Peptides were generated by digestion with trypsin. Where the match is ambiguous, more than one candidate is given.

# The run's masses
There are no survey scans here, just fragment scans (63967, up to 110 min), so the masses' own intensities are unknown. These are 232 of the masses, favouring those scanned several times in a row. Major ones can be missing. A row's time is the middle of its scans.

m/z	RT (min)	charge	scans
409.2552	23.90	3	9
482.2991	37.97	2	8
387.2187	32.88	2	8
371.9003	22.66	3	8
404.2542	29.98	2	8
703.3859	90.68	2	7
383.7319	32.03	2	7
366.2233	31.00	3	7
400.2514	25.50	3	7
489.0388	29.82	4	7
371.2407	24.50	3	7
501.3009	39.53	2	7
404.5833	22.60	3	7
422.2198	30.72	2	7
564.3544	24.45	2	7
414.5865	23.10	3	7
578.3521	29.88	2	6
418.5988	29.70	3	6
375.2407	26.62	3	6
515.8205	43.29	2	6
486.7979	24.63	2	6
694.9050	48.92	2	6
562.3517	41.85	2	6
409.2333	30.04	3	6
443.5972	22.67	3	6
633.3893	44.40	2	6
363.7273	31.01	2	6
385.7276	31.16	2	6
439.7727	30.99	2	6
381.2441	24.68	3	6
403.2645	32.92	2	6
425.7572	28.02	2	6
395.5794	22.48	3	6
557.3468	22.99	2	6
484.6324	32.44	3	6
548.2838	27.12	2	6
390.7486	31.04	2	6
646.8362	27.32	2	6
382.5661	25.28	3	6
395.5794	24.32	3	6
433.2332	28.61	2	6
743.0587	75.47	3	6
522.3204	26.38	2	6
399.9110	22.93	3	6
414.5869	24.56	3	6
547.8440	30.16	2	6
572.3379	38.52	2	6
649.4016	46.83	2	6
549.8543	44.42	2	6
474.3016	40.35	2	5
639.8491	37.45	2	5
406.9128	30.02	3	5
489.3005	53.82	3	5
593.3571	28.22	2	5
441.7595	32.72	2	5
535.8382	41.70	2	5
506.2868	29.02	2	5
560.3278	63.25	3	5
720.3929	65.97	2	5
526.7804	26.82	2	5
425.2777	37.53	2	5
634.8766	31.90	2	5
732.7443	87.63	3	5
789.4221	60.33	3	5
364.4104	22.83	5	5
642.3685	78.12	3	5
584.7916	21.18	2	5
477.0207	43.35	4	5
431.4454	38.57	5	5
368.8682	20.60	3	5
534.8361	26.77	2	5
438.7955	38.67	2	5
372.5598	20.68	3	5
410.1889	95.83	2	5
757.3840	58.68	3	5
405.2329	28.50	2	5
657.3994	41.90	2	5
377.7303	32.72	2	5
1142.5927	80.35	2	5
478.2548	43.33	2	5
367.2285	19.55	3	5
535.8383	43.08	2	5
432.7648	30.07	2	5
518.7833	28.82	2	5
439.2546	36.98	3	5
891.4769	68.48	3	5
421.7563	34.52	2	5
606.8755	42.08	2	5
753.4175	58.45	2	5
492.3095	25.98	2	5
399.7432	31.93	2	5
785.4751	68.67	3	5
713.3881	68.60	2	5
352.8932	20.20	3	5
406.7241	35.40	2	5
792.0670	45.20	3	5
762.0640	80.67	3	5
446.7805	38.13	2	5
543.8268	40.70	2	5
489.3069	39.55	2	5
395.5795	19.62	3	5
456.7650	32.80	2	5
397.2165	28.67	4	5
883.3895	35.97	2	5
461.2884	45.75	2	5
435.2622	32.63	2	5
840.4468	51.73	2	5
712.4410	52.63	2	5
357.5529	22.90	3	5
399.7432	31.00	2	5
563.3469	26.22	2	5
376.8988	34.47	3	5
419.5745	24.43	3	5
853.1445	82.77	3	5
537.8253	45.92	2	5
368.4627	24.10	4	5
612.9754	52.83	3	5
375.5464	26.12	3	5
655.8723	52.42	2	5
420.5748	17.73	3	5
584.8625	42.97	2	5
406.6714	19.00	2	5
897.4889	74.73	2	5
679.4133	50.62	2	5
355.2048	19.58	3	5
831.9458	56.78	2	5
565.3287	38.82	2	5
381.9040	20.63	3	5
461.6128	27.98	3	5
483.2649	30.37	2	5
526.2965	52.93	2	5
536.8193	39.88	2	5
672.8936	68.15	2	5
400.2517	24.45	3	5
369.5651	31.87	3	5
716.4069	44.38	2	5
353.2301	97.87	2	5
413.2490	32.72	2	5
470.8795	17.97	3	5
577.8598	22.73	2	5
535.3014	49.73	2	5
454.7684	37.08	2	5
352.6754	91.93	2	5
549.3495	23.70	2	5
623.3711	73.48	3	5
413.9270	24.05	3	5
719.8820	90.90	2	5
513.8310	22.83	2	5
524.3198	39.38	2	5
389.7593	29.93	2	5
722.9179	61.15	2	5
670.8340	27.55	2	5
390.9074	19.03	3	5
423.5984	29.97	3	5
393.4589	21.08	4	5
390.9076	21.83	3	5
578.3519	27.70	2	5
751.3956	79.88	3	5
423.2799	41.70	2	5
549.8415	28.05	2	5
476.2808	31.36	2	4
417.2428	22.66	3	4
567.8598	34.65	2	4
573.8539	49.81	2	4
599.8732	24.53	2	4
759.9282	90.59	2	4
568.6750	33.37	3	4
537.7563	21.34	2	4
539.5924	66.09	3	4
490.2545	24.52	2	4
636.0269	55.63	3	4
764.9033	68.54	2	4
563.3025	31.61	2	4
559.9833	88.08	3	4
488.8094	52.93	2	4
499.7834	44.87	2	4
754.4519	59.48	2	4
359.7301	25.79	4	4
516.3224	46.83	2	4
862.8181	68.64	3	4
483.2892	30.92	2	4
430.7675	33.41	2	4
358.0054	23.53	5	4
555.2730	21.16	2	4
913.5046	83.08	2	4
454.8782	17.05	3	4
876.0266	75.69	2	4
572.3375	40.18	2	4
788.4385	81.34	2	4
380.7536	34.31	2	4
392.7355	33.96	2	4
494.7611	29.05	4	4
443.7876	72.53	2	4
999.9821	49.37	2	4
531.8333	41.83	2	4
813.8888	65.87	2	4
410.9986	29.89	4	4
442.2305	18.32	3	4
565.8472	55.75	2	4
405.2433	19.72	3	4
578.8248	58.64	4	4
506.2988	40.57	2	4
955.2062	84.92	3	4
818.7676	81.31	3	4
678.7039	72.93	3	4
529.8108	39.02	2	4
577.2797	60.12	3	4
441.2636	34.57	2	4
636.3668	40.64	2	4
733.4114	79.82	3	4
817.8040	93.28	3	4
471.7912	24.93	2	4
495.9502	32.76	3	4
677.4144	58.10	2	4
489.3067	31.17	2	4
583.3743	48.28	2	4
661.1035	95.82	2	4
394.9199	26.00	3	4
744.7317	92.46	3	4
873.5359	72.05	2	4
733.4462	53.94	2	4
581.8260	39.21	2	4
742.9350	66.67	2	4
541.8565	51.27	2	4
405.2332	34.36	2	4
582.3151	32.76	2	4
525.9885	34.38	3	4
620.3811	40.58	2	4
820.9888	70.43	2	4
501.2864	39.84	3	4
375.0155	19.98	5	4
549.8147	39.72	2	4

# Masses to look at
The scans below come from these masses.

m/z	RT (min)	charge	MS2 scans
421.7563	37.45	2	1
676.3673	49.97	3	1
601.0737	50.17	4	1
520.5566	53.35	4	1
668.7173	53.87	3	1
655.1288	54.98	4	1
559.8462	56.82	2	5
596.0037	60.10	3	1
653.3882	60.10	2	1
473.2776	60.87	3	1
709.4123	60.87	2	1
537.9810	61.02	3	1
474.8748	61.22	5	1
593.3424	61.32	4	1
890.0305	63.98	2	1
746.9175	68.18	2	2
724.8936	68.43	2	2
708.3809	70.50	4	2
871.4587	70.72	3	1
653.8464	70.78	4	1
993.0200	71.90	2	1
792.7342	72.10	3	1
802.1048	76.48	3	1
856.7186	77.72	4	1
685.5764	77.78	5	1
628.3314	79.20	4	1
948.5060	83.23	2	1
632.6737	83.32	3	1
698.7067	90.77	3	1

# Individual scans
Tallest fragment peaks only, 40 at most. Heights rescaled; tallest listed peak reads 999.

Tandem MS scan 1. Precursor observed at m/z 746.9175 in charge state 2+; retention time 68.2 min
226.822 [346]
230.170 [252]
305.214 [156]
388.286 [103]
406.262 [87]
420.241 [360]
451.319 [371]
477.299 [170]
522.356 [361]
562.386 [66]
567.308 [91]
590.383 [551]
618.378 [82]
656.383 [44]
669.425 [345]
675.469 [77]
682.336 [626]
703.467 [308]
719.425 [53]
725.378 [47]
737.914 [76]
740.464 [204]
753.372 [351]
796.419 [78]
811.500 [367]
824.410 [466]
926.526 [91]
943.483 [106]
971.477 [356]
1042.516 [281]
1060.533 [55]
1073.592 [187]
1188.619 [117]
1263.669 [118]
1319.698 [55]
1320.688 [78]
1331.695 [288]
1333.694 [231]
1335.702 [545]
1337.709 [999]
Fragment annotation: 682.336 is b3+, 824.410 is b5+, 451.319 is y1+, 811.500 is y5+, 522.356 is y2+, 420.241 is b1+, 971.477 is b6+, 753.372 is b4+, 669.425 is y3+, 1042.516 is b7+, 740.464 is y4+, 1073.592 is y7+, 305.214 is whole tag, 943.483 is a6+, 567.308 is b2+, 926.526 is y6+, 796.419 is a5+, 737.914 is prec-H2O++, 725.378 is a4+
Candidates:
1. (tmtpro)-DFDAAFAK(tmtpro) - very strong

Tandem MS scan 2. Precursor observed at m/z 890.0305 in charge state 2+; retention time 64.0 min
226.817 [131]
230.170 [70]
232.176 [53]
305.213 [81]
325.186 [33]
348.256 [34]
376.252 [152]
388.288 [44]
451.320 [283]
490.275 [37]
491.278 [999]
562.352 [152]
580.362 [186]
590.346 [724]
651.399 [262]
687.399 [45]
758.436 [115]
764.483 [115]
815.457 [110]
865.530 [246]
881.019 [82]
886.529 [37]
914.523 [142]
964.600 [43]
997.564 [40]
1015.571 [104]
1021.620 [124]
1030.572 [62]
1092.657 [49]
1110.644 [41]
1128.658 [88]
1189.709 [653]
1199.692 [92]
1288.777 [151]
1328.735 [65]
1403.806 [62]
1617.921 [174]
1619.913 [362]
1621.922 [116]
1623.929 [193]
Fragment annotation: 491.278 is b2+, 590.346 is b3+, 1189.709 is y9+, 451.320 is y1+, 651.399 is y3+, 865.530 is y5+, 580.362 is y2+, 376.252 is b1+, 562.352 is a3+, 1288.777 is y10+, 914.523 is b7+, 1021.620 is y7+, 758.436 is b5+, 764.483 is y4+, 815.457 is b6+, 1015.571 is b8+, 1199.692 is b10+, 1128.658 is b9+, 881.019 is prec-H2O++, 305.213 is whole tag, 1328.735 is b11+, 1403.806 is y11+, 1092.657 is y8+, 687.399 is b4+, 964.600 is y6+, 1110.644 is b9-H2O+, 997.564 is b8-H2O+, 886.529 is a7+, 348.256 is a1+, 325.186 is internal-VPAG
Candidates:
1. (tmtpro)-ADVPAGVTLAEK(tmtpro) - very strong

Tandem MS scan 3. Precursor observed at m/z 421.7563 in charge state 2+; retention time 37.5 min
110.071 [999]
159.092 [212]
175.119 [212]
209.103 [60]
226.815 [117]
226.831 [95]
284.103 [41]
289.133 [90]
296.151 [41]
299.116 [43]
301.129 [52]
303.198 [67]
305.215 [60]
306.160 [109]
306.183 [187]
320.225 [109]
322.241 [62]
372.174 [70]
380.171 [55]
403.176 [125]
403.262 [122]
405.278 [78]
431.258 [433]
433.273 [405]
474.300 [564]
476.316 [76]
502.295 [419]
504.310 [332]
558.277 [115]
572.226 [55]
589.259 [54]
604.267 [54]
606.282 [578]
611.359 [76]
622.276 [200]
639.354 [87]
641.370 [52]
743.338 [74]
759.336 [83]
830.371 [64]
Fragment annotation: nothing assigned
Candidates: no confident match

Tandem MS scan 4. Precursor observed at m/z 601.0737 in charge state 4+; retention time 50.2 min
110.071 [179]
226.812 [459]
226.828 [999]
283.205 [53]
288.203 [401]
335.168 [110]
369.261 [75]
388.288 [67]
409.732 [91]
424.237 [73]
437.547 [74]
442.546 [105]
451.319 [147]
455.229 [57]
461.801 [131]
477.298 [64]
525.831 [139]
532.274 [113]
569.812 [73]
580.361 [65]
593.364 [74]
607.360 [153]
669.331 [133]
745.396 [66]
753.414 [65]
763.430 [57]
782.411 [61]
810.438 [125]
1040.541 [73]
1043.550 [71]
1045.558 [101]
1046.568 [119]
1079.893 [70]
Fragment annotation: 288.203 is y2+, 110.071 is immonium H, 607.360 is b5++, 525.831 is b4++, 669.331 is y5+, 461.801 is b3++, 810.438 is b8++, 532.274 is y4+, 335.168 is y5++, 369.261 is b1++, 753.414 is b7++, 782.411 is y6+
Candidates:
1. (tmtpro)-K(tmtpro)GQQYYENLHEDIR - very strong

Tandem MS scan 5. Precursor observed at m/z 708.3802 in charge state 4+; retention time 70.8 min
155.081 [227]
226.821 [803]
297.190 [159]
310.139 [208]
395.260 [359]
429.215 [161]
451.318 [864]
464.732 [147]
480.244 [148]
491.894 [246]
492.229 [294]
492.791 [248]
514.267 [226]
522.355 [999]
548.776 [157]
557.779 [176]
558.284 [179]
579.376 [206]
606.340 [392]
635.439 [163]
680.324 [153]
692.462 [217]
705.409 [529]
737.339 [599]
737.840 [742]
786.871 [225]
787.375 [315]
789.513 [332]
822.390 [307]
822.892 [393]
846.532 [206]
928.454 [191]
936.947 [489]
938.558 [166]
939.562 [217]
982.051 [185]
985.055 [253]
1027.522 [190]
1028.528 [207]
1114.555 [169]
Fragment annotation: 522.355 is y2+, 451.318 is y1+, 737.840 is b10++ isotope, 737.339 is b10++, 822.892 is b12++ isotope, 395.260 is y5++, 789.513 is y5+, 787.375 is b11++ isotope, 822.390 is b12++, 492.229 is b10+++ isotope, 491.894 is b10+++, 155.081 is internal-GP, 514.267 is b6++, 786.871 is b11++, 692.462 is y4+, 1028.528 is b6+ isotope, 846.532 is y6+, 928.454 is b5+, 1027.522 is b6+, 558.284 is b7++ isotope, 557.779 is b7++, 1114.555 is b7+, 635.439 is y3+, 429.215 is b4++, 548.776 is b7-H2O++, 464.732 is b5++
Candidates:
1. (tmtpro)-HYDHAVSPM(ox)DVALDIGPGLAK(tmtpro) - very strong

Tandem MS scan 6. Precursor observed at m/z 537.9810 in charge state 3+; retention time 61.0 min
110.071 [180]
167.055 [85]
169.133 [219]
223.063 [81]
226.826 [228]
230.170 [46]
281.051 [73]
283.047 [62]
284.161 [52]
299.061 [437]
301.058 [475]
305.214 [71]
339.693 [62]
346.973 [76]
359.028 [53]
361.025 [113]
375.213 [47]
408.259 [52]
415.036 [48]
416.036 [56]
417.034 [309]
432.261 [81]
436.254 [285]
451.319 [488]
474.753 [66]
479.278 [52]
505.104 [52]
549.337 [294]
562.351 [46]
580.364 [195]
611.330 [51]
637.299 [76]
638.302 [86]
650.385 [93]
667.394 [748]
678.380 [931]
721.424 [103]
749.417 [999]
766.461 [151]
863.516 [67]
Fragment annotation: 749.417 is b4+, 678.380 is b3+, 667.394 is y3+, 451.319 is y1+, 549.337 is b2+, 436.254 is b1+, 580.364 is y2+, 766.461 is y4+, 721.424 is a4+, 650.385 is a3+, 432.261 is y5++, 305.214 is whole tag, 863.516 is y5+, 284.161 is internal-PVS, 408.259 is a1+, 562.351 is y2-H2O+
Candidates:
1. (tmtpro)-MIEAPVSEK(tmtpro) - very strong

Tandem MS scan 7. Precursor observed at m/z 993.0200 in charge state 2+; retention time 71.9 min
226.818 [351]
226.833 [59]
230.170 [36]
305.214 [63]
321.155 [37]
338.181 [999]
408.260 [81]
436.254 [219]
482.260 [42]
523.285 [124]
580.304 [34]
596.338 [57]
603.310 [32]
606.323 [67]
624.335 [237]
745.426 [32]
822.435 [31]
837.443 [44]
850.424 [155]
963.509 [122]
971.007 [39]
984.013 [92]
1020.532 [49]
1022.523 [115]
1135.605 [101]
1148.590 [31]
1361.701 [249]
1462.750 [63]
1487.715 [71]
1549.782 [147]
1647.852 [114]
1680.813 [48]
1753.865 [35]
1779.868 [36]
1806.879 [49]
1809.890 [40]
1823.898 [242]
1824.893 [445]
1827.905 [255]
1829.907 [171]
Fragment annotation: 338.181 is y2+, 1361.701 is y12+, 624.335 is b3+, 436.254 is b1+, 850.424 is b5+, 1549.782 is y14+, 523.285 is b2+, 963.509 is b6+, 1022.523 is y9+, 1647.852 is b13+, 1135.605 is y10+, 984.013 is prec-H2O++, 408.260 is a1+, 606.323 is b3-H2O+, 305.214 is whole tag, 1462.750 is y13+, 596.338 is a3+, 1020.532 is b7+, 837.443 is y7+, 321.155 is y2-NH3+, 822.435 is a5+, 1148.590 is b8+
Candidates:
1. (tmtpro)-MSTPEIGQGTLIDYR - very strong

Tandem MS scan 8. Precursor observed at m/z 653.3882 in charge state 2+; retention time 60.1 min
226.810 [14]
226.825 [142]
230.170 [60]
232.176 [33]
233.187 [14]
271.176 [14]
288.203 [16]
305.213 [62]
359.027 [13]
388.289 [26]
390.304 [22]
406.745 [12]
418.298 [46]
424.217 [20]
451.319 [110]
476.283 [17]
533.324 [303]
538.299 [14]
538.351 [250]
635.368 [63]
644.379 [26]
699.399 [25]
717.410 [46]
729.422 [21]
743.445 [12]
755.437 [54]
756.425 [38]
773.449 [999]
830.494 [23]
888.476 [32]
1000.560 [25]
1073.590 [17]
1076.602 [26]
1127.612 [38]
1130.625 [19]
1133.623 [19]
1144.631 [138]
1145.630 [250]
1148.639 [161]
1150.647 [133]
Fragment annotation: 773.449 is y7+, 533.324 is b2+, 305.213 is whole tag, 755.437 is y7-H2O+, 717.410 is b4+, 418.298 is b1+, 756.425 is y7-NH3+, 888.476 is y8+, 644.379 is prec-H2O++, 1000.560 is b7-H2O+, 699.399 is b4-H2O+, 830.494 is b5+, 390.304 is a1+, 476.283 is y4+, 288.203 is y2+, 271.176 is y2-NH3+
Candidates:
1. (tmtpro)-IDPSISTIR - very strong

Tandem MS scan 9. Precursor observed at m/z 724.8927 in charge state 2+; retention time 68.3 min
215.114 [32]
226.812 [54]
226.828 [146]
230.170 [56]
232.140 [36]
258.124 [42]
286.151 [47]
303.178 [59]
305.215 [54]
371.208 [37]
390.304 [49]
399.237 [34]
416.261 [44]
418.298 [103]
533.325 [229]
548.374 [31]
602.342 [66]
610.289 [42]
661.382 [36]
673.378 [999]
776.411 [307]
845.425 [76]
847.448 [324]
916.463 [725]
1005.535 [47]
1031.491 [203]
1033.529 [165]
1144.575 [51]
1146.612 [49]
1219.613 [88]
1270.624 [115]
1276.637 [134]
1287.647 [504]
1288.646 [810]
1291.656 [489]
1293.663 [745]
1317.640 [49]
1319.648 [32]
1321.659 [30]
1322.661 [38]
Fragment annotation: 673.378 is y6+, 916.463 is y9+, 847.448 is b6+, 776.411 is b5+, 533.325 is b2+, 1031.491 is y10+, 1033.529 is b7+, 418.298 is b1+, 845.425 is y8+, 602.342 is y5+, 303.178 is y3+, 305.215 is whole tag, 390.304 is a1+, 1146.612 is b8+, 1005.535 is a7+, 286.151 is y3-NH3+, 416.261 is y4+, 258.124 is internal-AW, 371.208 is internal-AWI, 232.140 is y2+, 661.382 is b4+, 399.237 is y4-NH3+, 215.114 is y2-NH3+
Candidates:
1. (tmtpro)-LDAGDAWIAGR - very strong

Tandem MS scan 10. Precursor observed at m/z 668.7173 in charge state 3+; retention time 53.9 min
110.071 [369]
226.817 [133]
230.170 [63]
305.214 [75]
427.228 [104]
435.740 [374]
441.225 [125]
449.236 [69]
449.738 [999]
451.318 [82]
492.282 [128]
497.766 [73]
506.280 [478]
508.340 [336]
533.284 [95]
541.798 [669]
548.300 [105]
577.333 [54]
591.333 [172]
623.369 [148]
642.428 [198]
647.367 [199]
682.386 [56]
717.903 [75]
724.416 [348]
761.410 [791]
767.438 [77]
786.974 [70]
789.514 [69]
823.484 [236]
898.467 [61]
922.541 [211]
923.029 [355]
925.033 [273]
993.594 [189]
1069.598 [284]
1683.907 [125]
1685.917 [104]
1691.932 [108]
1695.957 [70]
Fragment annotation: 449.738 is b5++, 761.410 is b4+, 541.798 is b7++, 506.280 is b6++, 110.071 is immonium H, 724.416 is y4+, 508.340 is y2+, 823.484 is y5+, 647.367 is b3+, 993.594 is y7+, 591.333 is b8++, 623.369 is y3+, 441.225 is b5-NH3++, 548.300 is b2+, 533.284 is b7-NH3++, 451.318 is y1+, 305.214 is whole tag, 497.766 is b6-NH3++, 898.467 is b5+, 682.386 is b10-H2O++
Candidates:
1. (tmtpro)-ENVNHLAVVTDGK(tmtpro) - very strong

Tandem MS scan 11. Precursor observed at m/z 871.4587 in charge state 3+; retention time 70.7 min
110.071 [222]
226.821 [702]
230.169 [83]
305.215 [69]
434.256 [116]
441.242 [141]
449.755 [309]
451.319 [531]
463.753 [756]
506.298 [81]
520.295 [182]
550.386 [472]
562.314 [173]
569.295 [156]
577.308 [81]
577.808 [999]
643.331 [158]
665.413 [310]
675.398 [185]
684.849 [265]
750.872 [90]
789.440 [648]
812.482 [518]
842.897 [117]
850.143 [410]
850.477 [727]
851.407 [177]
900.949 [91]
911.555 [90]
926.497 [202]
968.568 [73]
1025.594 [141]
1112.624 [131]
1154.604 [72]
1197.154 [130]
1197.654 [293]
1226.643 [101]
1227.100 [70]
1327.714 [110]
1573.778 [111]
Fragment annotation: 577.808 is b7++, 463.753 is b5++, 789.440 is b4+, 451.319 is y1+, 812.482 is y4+, 550.386 is y2+, 665.413 is y3+, 684.849 is b9-H2O++, 110.071 is immonium H, 926.497 is b5+, 675.398 is b3+, 520.295 is b6++, 851.407 is b13++, 562.314 is b2+, 643.331 is b8++, 569.295 is b7-NH3++, 1025.594 is y7+, 1112.624 is y8+, 842.897 is b13-NH3++, 434.256 is b1+, 1573.778 is y12+, 1327.714 is y10+, 900.949 is b14++, 750.872 is b10++, 911.555 is y5+, 968.568 is y6+, 1154.604 is b7+, 305.215 is whole tag
Candidates:
1. (tmtpro)-EQLNHIDMTNSGGVFDVK(tmtpro) - very strong

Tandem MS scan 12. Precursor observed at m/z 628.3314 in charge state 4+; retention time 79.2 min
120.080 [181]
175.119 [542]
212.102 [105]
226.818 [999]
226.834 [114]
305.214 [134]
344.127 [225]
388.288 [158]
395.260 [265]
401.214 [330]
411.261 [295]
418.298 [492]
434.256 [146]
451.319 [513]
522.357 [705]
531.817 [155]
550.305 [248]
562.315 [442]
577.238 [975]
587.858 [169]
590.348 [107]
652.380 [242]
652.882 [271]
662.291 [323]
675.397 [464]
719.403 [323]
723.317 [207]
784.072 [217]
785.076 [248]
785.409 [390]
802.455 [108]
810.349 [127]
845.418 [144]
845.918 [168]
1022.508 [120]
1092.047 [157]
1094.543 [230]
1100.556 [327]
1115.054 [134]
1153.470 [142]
Relative to scan 5, the neutral mass is about 320.20 Da lighter. Recurring here: scan 5's y1+, y2+ and y5++. Shifted by that mass, divided by the ion's charge: that scan's b10++ to 577.238, b12++ to 662.291.
Fragment annotation: 577.238 is b10++, 522.357 is y2+, 451.319 is y1+, 662.291 is b12++, 395.260 is y5++, 344.127 is internal-PMD, 723.317 is b6+, 1153.470 is b10+, 305.214 is whole tag, 810.349 is b7+, 802.455 is y13++, 212.102 is internal-GPG
Candidates:
1. HYDHAVSPMDVALDIGPGLAK(tmtpro) - strong

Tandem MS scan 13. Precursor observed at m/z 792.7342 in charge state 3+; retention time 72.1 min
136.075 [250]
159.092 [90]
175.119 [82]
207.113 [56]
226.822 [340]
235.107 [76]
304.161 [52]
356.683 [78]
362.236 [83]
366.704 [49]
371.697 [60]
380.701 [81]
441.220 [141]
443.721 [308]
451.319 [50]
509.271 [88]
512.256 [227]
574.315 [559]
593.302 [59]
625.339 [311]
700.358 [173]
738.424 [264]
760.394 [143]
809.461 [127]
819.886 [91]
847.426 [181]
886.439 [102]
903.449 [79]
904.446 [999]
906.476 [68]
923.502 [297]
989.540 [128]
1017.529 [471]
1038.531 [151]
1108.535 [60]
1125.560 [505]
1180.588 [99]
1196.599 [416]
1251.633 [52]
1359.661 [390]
Fragment annotation: 904.446 is b6+, 574.315 is b3+, 1125.560 is y10+, 1017.529 is b7+, 1196.599 is y11+, 1359.661 is y12+, 625.339 is y5+, 923.502 is y8+, 738.424 is y6+, 136.075 is immonium Y, 512.256 is y4+, 847.426 is b5+, 1038.531 is y9+, 760.394 is b4+, 441.220 is y3+, 989.540 is a7+, 809.461 is y7+, 886.439 is b6-H2O+, 1180.588 is b8+, 159.092 is immonium W, 362.236 is b1+, 175.119 is y1+, 235.107 is internal-YA, 906.476 is y8-NH3+, 1108.535 is y10-NH3+, 207.113 is internal-YA-CO, 1251.633 is b9+, 304.161 is y2+
Candidates:
1. (tmtpro)-GPDWSGIYASDNAILAHER - very strong

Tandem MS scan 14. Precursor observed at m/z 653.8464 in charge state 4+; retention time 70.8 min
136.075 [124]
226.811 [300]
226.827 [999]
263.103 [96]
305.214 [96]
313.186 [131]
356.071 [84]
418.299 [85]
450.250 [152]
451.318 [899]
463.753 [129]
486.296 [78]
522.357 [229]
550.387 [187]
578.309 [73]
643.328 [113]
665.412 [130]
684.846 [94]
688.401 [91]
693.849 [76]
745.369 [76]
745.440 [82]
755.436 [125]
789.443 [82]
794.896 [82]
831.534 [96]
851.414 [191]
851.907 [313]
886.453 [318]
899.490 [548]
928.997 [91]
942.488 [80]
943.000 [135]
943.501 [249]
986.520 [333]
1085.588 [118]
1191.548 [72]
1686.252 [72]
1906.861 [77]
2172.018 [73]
The same neutral mass as scan 11, in a different charge state and at about the same time. Shared peaks include that scan's b4+, b5++, b8++, b13++, y1+, y2+ and y3+.
Fragment annotation: 451.318 is y1+, 851.414 is b13++, 550.387 is y2+, 665.412 is y3+, 463.753 is b5++, 643.328 is b8++, 305.214 is whole tag, 684.846 is b9-H2O++, 789.443 is b4+, 693.849 is b9++
Candidates:
1. (tmtpro)-EQLNHIDMTNSGGVFDVK(tmtpro) - strong

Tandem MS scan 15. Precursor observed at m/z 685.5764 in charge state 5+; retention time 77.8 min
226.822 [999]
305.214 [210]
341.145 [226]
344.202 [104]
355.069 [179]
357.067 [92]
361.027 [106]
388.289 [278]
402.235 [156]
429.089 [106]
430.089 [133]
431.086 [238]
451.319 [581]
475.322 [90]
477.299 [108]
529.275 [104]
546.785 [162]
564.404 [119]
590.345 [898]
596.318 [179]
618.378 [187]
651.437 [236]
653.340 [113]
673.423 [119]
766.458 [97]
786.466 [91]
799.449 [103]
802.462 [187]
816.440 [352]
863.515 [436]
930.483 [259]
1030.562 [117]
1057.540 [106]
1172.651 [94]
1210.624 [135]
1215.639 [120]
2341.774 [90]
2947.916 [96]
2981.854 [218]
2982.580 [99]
Fragment annotation: 590.345 is b3+, 451.319 is y1+, 863.515 is y5+, 816.440 is b5+, 930.483 is b6+, 651.437 is y3+, 341.145 is internal-PEN, 305.214 is whole tag, 1215.639 is b17-NH3++, 564.404 is y2+, 766.458 is y4+, 475.322 is b2+
Candidates:
1. (tmtpro)-VADPENVPDGQDFK(tmtpro)VNLNPDSLK(tmtpro) - strong

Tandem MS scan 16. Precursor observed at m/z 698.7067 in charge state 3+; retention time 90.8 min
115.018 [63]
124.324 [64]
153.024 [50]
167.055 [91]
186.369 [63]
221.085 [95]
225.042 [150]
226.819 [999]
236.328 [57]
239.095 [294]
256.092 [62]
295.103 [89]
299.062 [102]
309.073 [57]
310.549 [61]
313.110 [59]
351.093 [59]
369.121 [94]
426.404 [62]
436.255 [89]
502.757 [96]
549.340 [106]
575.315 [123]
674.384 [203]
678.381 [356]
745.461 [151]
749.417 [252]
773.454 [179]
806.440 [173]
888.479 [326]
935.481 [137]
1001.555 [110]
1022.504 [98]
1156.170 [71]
Fragment annotation: 678.381 is b3+, 888.479 is y8+, 749.417 is b4+, 674.384 is y6+, 773.454 is y7+, 806.440 is b5+, 935.481 is b6+, 575.315 is y5+, 1001.555 is y9+, 549.340 is b2+, 1022.504 is b7+, 436.255 is b1+
Candidates:
1. (tmtpro)-MLEAGESALDVVTEAVR - very strong

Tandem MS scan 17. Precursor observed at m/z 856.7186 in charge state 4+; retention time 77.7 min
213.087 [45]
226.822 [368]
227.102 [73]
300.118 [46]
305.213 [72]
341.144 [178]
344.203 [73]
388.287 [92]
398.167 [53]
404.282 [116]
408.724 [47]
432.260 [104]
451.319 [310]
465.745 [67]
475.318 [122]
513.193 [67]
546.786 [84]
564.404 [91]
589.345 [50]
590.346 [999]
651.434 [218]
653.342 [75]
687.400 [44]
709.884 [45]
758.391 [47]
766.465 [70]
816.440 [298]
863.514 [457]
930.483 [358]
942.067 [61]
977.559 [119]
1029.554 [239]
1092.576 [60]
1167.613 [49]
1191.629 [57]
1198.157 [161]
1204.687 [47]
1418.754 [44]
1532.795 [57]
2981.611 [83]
Same neutral mass as scan 15, at another charge and at about the same time. Recurring here: scan 15's b3+, b5+, b6+, y1+, y2+, y3+, y4+ and y5+.
Fragment annotation: 590.346 is b3+, 863.514 is y5+, 930.483 is b6+, 451.319 is y1+, 816.440 is b5+, 1029.554 is b7+, 651.434 is y3+, 341.144 is internal-PEN, 1198.157 is y16++, 475.318 is b2+, 977.559 is y6+, 404.282 is b1+, 432.260 is y5++, 564.404 is y2+, 227.102 is internal-PE, 305.213 is whole tag, 766.465 is y4+, 513.193 is internal-PDGQD, 942.067 is y11++, 398.167 is internal-PDGQ, 1167.613 is b16++, 1204.687 is y8+, 300.118 is internal-PDS, 213.087 is internal-DP, 687.400 is b4+
Candidates:
1. (tmtpro)-VADPENVPDGQDFK(tmtpro)VNLNPDSLK(tmtpro) - very strong

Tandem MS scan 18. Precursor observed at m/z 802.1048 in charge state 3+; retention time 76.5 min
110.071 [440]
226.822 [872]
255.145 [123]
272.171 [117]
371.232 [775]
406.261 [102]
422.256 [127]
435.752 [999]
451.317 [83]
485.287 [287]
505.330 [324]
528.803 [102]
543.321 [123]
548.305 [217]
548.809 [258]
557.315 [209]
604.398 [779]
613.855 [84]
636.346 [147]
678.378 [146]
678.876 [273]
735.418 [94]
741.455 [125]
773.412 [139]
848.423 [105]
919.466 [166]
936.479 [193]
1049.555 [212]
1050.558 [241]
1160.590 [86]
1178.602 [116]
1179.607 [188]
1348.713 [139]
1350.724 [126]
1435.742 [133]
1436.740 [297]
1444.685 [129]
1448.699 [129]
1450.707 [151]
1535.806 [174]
Fragment annotation: 435.752 is b5++, 604.398 is b3+, 371.232 is b4++, 110.071 is immonium H, 505.330 is b2+, 485.287 is b6++, 548.809 is b8-H2O++ isotope, 1050.558 is y9+ isotope, 548.305 is b8-H2O++, 1049.555 is y9+, 557.315 is b8++, 936.479 is y8+, 678.378 is b10++, 1348.713 is y12+, 773.412 is y7+, 1435.742 is y13+, 741.455 is b4+, 255.145 is y2-NH3+, 543.321 is y5+, 272.171 is y2+, 1178.602 is y10+, 528.803 is b7++, 406.261 is b1+, 1160.590 is y10-H2O+, 613.855 is b9++
Candidates:
1. (tmtpro)-TVVHEVSGLELYTETGLPR - very strong

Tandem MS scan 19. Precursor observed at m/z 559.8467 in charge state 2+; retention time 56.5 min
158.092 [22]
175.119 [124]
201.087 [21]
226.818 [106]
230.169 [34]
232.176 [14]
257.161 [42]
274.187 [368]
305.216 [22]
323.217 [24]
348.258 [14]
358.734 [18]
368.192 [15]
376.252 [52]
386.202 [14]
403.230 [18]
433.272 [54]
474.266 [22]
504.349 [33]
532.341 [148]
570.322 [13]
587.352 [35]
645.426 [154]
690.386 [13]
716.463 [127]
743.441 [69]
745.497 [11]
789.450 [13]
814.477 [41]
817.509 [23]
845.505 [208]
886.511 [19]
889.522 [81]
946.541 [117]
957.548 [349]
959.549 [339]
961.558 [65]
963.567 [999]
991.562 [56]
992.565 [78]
Fragment annotation: 274.187 is y2+, 845.505 is b6+, 645.426 is b4+, 532.341 is b3+, 716.463 is b5+, 175.119 is y1+, 743.441 is y7+, 433.272 is b2+, 376.252 is b1+, 257.161 is y2-NH3+, 587.352 is y5+, 504.349 is a3+, 817.509 is a6+, 158.092 is y1-NH3+, 305.216 is whole tag, 474.266 is y4+, 403.230 is y3+, 348.258 is a1+, 386.202 is y3-NH3+, 570.322 is y5-NH3+
Candidates:
1. (tmtpro)-AGVLAEVR - very strong

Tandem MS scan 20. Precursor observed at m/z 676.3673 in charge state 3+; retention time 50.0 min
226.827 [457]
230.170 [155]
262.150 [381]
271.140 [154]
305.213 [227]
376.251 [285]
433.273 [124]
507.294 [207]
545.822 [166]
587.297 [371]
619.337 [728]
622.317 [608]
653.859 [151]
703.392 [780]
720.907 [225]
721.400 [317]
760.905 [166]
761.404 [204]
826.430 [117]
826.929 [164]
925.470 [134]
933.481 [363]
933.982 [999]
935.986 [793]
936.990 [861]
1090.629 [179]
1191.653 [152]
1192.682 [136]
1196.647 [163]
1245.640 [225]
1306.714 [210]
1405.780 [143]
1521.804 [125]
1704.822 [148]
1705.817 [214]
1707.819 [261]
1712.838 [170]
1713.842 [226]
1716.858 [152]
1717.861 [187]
Fragment annotation: 703.392 is y10++, 622.317 is b3+, 587.297 is y5+, 376.251 is b1+, 305.213 is whole tag, 720.907 is b8++, 1306.714 is y9+, 507.294 is b2+, 761.404 is y11++ isotope, 1090.629 is y7+, 760.905 is y11++, 545.822 is y7++, 826.929 is y12++ isotope, 271.140 is y2-NH3+, 653.859 is y9++, 1405.780 is y10+, 826.430 is y12++
Candidates:
1. (tmtpro)-AMN(deam)VSEAK(tmtpro)PMAP(ox)R - weak
2. (tmtpro)-AMN(deam)VSEAK(tmtpro)PM(ox)APR - weak

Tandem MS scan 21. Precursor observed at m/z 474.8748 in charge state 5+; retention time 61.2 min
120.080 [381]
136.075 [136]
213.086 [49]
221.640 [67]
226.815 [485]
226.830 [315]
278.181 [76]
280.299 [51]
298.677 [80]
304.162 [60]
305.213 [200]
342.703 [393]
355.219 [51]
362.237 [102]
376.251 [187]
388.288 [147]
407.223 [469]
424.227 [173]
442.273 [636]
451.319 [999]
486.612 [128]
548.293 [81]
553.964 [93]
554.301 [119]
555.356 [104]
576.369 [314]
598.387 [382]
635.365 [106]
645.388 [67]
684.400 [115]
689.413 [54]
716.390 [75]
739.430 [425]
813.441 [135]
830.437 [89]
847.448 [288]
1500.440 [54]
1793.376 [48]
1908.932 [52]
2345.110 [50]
Fragment annotation: 451.319 is y1+, 442.273 is b1+, 407.223 is b4++, 342.703 is b3++, 598.387 is y2+, 120.080 is immonium F, 847.448 is internal-PDK(tmtpro)SD, 305.213 is whole tag, 813.441 is b4+, 486.612 is b7+++, 554.301 is b9+++ isotope, 684.400 is b3+, 635.365 is internal-DK(tmtpro)S, 555.356 is b2+, 553.964 is b9+++, 830.437 is b9++, 278.181 is b2++, 221.640 is b1++, 645.388 is internal-PDK(tmtpro), 213.086 is internal-PD
Candidates:
1. (tmtpro)-HIEEPDK(tmtpro)SDIFK(tmtpro) - very strong

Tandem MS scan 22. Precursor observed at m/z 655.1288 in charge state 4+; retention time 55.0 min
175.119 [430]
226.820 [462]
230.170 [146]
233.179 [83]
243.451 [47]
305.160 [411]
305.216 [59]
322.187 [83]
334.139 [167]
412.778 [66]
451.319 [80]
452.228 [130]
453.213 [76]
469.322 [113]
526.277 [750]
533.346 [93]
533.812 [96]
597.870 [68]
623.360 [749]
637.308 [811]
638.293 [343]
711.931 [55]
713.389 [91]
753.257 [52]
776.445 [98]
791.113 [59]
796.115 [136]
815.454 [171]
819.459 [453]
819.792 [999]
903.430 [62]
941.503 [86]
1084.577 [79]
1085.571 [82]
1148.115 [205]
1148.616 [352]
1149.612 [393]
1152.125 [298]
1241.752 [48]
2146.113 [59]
Fragment annotation: 175.119 is y1+, 469.322 is b3++, 776.445 is b8++, 533.812 is y6++, 533.346 is b4++, 597.870 is b5++, 412.778 is b2++, 305.216 is whole tag, 711.931 is b7++
Candidates:
1. (tmtpro)-K(tmtpro)SIQEDLEQTETK(tmtpro)R - moderate

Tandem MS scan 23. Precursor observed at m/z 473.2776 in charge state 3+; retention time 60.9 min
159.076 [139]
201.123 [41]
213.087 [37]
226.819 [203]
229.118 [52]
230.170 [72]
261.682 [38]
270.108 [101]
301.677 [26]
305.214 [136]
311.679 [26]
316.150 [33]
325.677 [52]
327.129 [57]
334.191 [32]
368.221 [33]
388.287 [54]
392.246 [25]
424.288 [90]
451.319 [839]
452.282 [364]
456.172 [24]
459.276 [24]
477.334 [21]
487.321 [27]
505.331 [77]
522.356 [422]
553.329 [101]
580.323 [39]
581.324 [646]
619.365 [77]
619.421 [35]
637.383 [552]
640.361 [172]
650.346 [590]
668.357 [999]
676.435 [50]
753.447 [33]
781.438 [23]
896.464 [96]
Fragment annotation: 668.357 is b3+, 451.319 is y1+, 581.324 is b2+, 650.346 is b3-H2O+, 637.383 is y3+, 522.356 is y2+, 452.282 is b1+, 640.361 is a3+, 305.214 is whole tag, 553.329 is a2+, 896.464 is b5+, 424.288 is a1+, 505.331 is y2-NH3+, 229.118 is internal-ID, 201.123 is internal-SI, 261.682 is y2++, 316.150 is internal-SID, 753.447 is a4+, 781.438 is b4+
Candidates:
1. (tmtpro)-FESIDAK(tmtpro) - very strong

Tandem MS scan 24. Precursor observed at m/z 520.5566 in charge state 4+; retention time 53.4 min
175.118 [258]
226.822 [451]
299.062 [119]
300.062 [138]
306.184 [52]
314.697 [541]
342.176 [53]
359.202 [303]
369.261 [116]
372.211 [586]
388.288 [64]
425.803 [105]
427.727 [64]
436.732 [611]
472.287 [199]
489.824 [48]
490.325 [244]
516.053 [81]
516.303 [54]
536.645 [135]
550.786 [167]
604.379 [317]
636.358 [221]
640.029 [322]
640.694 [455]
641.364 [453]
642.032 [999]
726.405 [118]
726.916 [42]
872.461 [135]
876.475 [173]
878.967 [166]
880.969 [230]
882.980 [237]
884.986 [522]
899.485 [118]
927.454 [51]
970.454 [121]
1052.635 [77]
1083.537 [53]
Fragment annotation: 436.732 is y7++, 372.211 is y6++, 314.697 is y5++, 604.379 is b5++, 359.202 is y3+, 175.118 is y1+, 490.325 is b3++, 472.287 is y4+, 550.786 is y9++, 872.461 is y7+, 536.645 is b8+++, 970.454 is y8-NH3+, 369.261 is b1++, 425.803 is b2++, 516.053 is prec-H2O++++, 427.727 is y7-H2O++, 516.303 is prec-NH3++++, 342.176 is y3-NH3+, 1083.537 is y9-NH3+, 306.184 is y5-NH3++
Candidates:
1. (tmtpro)-K(tmtpro)IEIDEDRLPSR - very strong

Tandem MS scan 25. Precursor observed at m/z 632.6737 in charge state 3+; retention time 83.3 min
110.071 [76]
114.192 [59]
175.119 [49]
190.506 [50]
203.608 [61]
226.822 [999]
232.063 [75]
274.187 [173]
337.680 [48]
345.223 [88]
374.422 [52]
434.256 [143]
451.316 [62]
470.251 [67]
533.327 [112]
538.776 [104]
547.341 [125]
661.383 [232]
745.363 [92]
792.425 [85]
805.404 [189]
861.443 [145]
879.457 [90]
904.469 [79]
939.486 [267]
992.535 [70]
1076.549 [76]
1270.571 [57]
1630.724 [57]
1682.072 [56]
Fragment annotation: 661.383 is b3+, 805.404 is y7+, 274.187 is y2+, 861.443 is b5-H2O+, 434.256 is b1+, 547.341 is b2+, 879.457 is b5+, 792.425 is b4+, 904.469 is y8+, 992.535 is b6+, 175.119 is y1+
Candidates:
1. (tmtpro)-ELNMSLVSEVTDVR - very strong

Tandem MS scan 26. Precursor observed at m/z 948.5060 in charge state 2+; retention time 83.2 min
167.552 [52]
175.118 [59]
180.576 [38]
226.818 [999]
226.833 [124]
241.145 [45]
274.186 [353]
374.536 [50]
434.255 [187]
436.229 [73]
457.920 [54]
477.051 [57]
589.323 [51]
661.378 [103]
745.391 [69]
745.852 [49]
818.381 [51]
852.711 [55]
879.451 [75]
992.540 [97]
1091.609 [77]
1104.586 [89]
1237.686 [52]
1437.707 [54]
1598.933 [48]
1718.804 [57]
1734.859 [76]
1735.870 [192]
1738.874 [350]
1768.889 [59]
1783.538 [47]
Same neutral mass as scan 25, in a different charge state and at about the same time. Recurring here: that scan's b1+, b3+, b5+, b6+, y1+ and y2+.
Fragment annotation: 274.186 is y2+, 434.255 is b1+, 661.378 is b3+, 992.540 is b6+, 1104.586 is y10+, 1091.609 is b7+, 879.451 is b5+, 175.118 is y1+, 589.323 is y5+
Candidates:
1. (tmtpro)-ELNMSLVSEVTDVR - very strong

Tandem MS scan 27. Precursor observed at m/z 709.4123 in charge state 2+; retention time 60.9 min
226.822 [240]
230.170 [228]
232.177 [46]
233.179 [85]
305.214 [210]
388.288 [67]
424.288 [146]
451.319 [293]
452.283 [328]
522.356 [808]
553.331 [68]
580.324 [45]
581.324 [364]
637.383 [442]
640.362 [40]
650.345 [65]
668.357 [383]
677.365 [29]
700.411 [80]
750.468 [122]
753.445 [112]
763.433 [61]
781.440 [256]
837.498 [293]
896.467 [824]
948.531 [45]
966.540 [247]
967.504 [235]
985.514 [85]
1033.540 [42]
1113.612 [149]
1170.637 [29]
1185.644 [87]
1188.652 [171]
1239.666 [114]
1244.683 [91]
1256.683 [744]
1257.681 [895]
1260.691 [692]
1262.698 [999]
Same neutral mass as scan 23, in a different charge state and at about the same time. The peaks in common include that scan's b1+, b2+, b3+, b4+, b5+, y1+, y2+ and y3+.
Fragment annotation: 896.467 is b5+, 522.356 is y2+, 637.383 is y3+, 668.357 is b3+, 581.324 is b2+, 452.283 is b1+, 837.498 is y5+, 451.319 is y1+, 781.440 is b4+, 966.540 is y6+, 967.504 is b6+, 305.214 is whole tag, 424.288 is a1+, 750.468 is y4+, 753.445 is a4+, 700.411 is prec-H2O++, 553.331 is a2+, 650.345 is b3-H2O+, 763.433 is b4-H2O+, 948.531 is y6-H2O+, 640.362 is a3+
Candidates:
1. (tmtpro)-FESIDAK(tmtpro) - very strong

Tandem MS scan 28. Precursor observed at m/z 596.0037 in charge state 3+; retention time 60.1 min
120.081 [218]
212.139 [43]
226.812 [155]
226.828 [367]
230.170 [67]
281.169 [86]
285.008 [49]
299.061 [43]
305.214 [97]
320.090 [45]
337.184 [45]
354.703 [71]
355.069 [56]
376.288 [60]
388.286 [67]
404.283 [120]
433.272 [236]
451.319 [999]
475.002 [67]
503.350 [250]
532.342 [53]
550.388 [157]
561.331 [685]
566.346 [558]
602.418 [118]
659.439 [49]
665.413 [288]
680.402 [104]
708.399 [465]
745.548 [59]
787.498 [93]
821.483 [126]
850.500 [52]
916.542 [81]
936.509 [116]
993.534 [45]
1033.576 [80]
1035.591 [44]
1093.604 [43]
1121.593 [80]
Fragment annotation: 451.319 is y1+, 561.331 is b2+, 566.346 is y2+, 708.399 is b3+, 665.413 is y3+, 433.272 is b1+, 120.081 is immonium F, 821.483 is b4+, 936.509 is b5+, 680.402 is a3+, 305.214 is whole tag, 1121.593 is b7+, 850.500 is y5+, 993.534 is b6+
Candidates:
1. (tmtpro)-QQFLN(deam)GQVDK(tmtpro) - very strong

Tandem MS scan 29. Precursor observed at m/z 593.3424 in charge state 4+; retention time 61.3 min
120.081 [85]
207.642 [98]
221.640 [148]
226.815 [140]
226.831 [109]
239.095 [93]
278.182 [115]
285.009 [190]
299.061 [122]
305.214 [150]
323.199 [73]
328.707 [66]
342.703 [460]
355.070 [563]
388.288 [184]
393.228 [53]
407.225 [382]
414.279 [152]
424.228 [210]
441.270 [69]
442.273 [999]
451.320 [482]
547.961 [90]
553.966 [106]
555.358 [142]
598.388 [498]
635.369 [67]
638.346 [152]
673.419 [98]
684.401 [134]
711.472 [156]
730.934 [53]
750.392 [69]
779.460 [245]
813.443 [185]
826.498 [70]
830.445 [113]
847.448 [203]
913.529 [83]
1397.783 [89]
Same neutral mass as scan 21, at another charge and at about the same time. Shared peaks include that scan's b3+, b3++, b4+, b4++, b9++, b9+++, y1+ and y2+.
Fragment annotation: 442.273 is b1+, 598.388 is y2+, 451.320 is y1+, 342.703 is b3++, 407.225 is b4++, 779.460 is y8++, 847.448 is internal-PDK(tmtpro)SD, 813.443 is b4+, 711.472 is y3+, 414.279 is a1+, 305.214 is whole tag, 221.640 is b1++, 555.358 is b2+, 684.401 is b3+, 278.182 is b2++, 830.445 is b9++, 553.966 is b9+++, 673.419 is y6++, 120.081 is immonium F, 913.529 is y5+, 826.498 is y4+, 750.392 is internal-DK(tmtpro)SD, 635.369 is internal-DK(tmtpro)S, 730.934 is y7++
Candidates:
1. (tmtpro)-HIEEPDK(tmtpro)SDIFK(tmtpro) - very strong

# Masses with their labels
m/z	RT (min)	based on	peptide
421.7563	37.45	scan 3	no label
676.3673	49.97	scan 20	(tmtpro)-AMN(deam)VSEAK(tmtpro)PMAP(ox)R (site uncertain)
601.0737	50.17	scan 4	(tmtpro)-K(tmtpro)GQQYYENLHEDIR
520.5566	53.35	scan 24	(tmtpro)-K(tmtpro)IEIDEDRLPSR
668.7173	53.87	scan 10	(tmtpro)-ENVNHLAVVTDGK(tmtpro)
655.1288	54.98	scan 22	(tmtpro)-K(tmtpro)SIQEDLEQTETK(tmtpro)R (uncertain)
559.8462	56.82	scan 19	(tmtpro)-AGVLAEVR
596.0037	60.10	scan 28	(tmtpro)-QQFLN(deam)GQVDK(tmtpro)
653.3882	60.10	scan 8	(tmtpro)-IDPSISTIR
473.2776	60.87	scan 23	(tmtpro)-FESIDAK(tmtpro)
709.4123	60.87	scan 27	(tmtpro)-FESIDAK(tmtpro)
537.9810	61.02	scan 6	(tmtpro)-MIEAPVSEK(tmtpro)
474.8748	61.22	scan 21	(tmtpro)-HIEEPDK(tmtpro)SDIFK(tmtpro)
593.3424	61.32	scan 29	(tmtpro)-HIEEPDK(tmtpro)SDIFK(tmtpro)
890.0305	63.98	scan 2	(tmtpro)-ADVPAGVTLAEK(tmtpro)
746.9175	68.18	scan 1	(tmtpro)-DFDAAFAK(tmtpro)
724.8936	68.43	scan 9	(tmtpro)-LDAGDAWIAGR
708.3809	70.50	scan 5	(tmtpro)-HYDHAVSPM(ox)DVALDIGPGLAK(tmtpro)
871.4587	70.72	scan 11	(tmtpro)-EQLNHIDMTNSGGVFDVK(tmtpro)
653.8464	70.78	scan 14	(tmtpro)-EQLNHIDMTNSGGVFDVK(tmtpro)
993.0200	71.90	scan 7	(tmtpro)-MSTPEIGQGTLIDYR
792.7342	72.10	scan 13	(tmtpro)-GPDWSGIYASDNAILAHER
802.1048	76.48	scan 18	(tmtpro)-TVVHEVSGLELYTETGLPR
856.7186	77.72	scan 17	(tmtpro)-VADPENVPDGQDFK(tmtpro)VNLNPDSLK(tmtpro)
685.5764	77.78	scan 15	(tmtpro)-VADPENVPDGQDFK(tmtpro)VNLNPDSLK(tmtpro)
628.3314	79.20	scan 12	HYDHAVSPMDVALDIGPGLAK(tmtpro)
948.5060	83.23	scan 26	(tmtpro)-ELNMSLVSEVTDVR
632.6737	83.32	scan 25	(tmtpro)-ELNMSLVSEVTDVR
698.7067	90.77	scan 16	(tmtpro)-MLEAGESALDVVTEAVR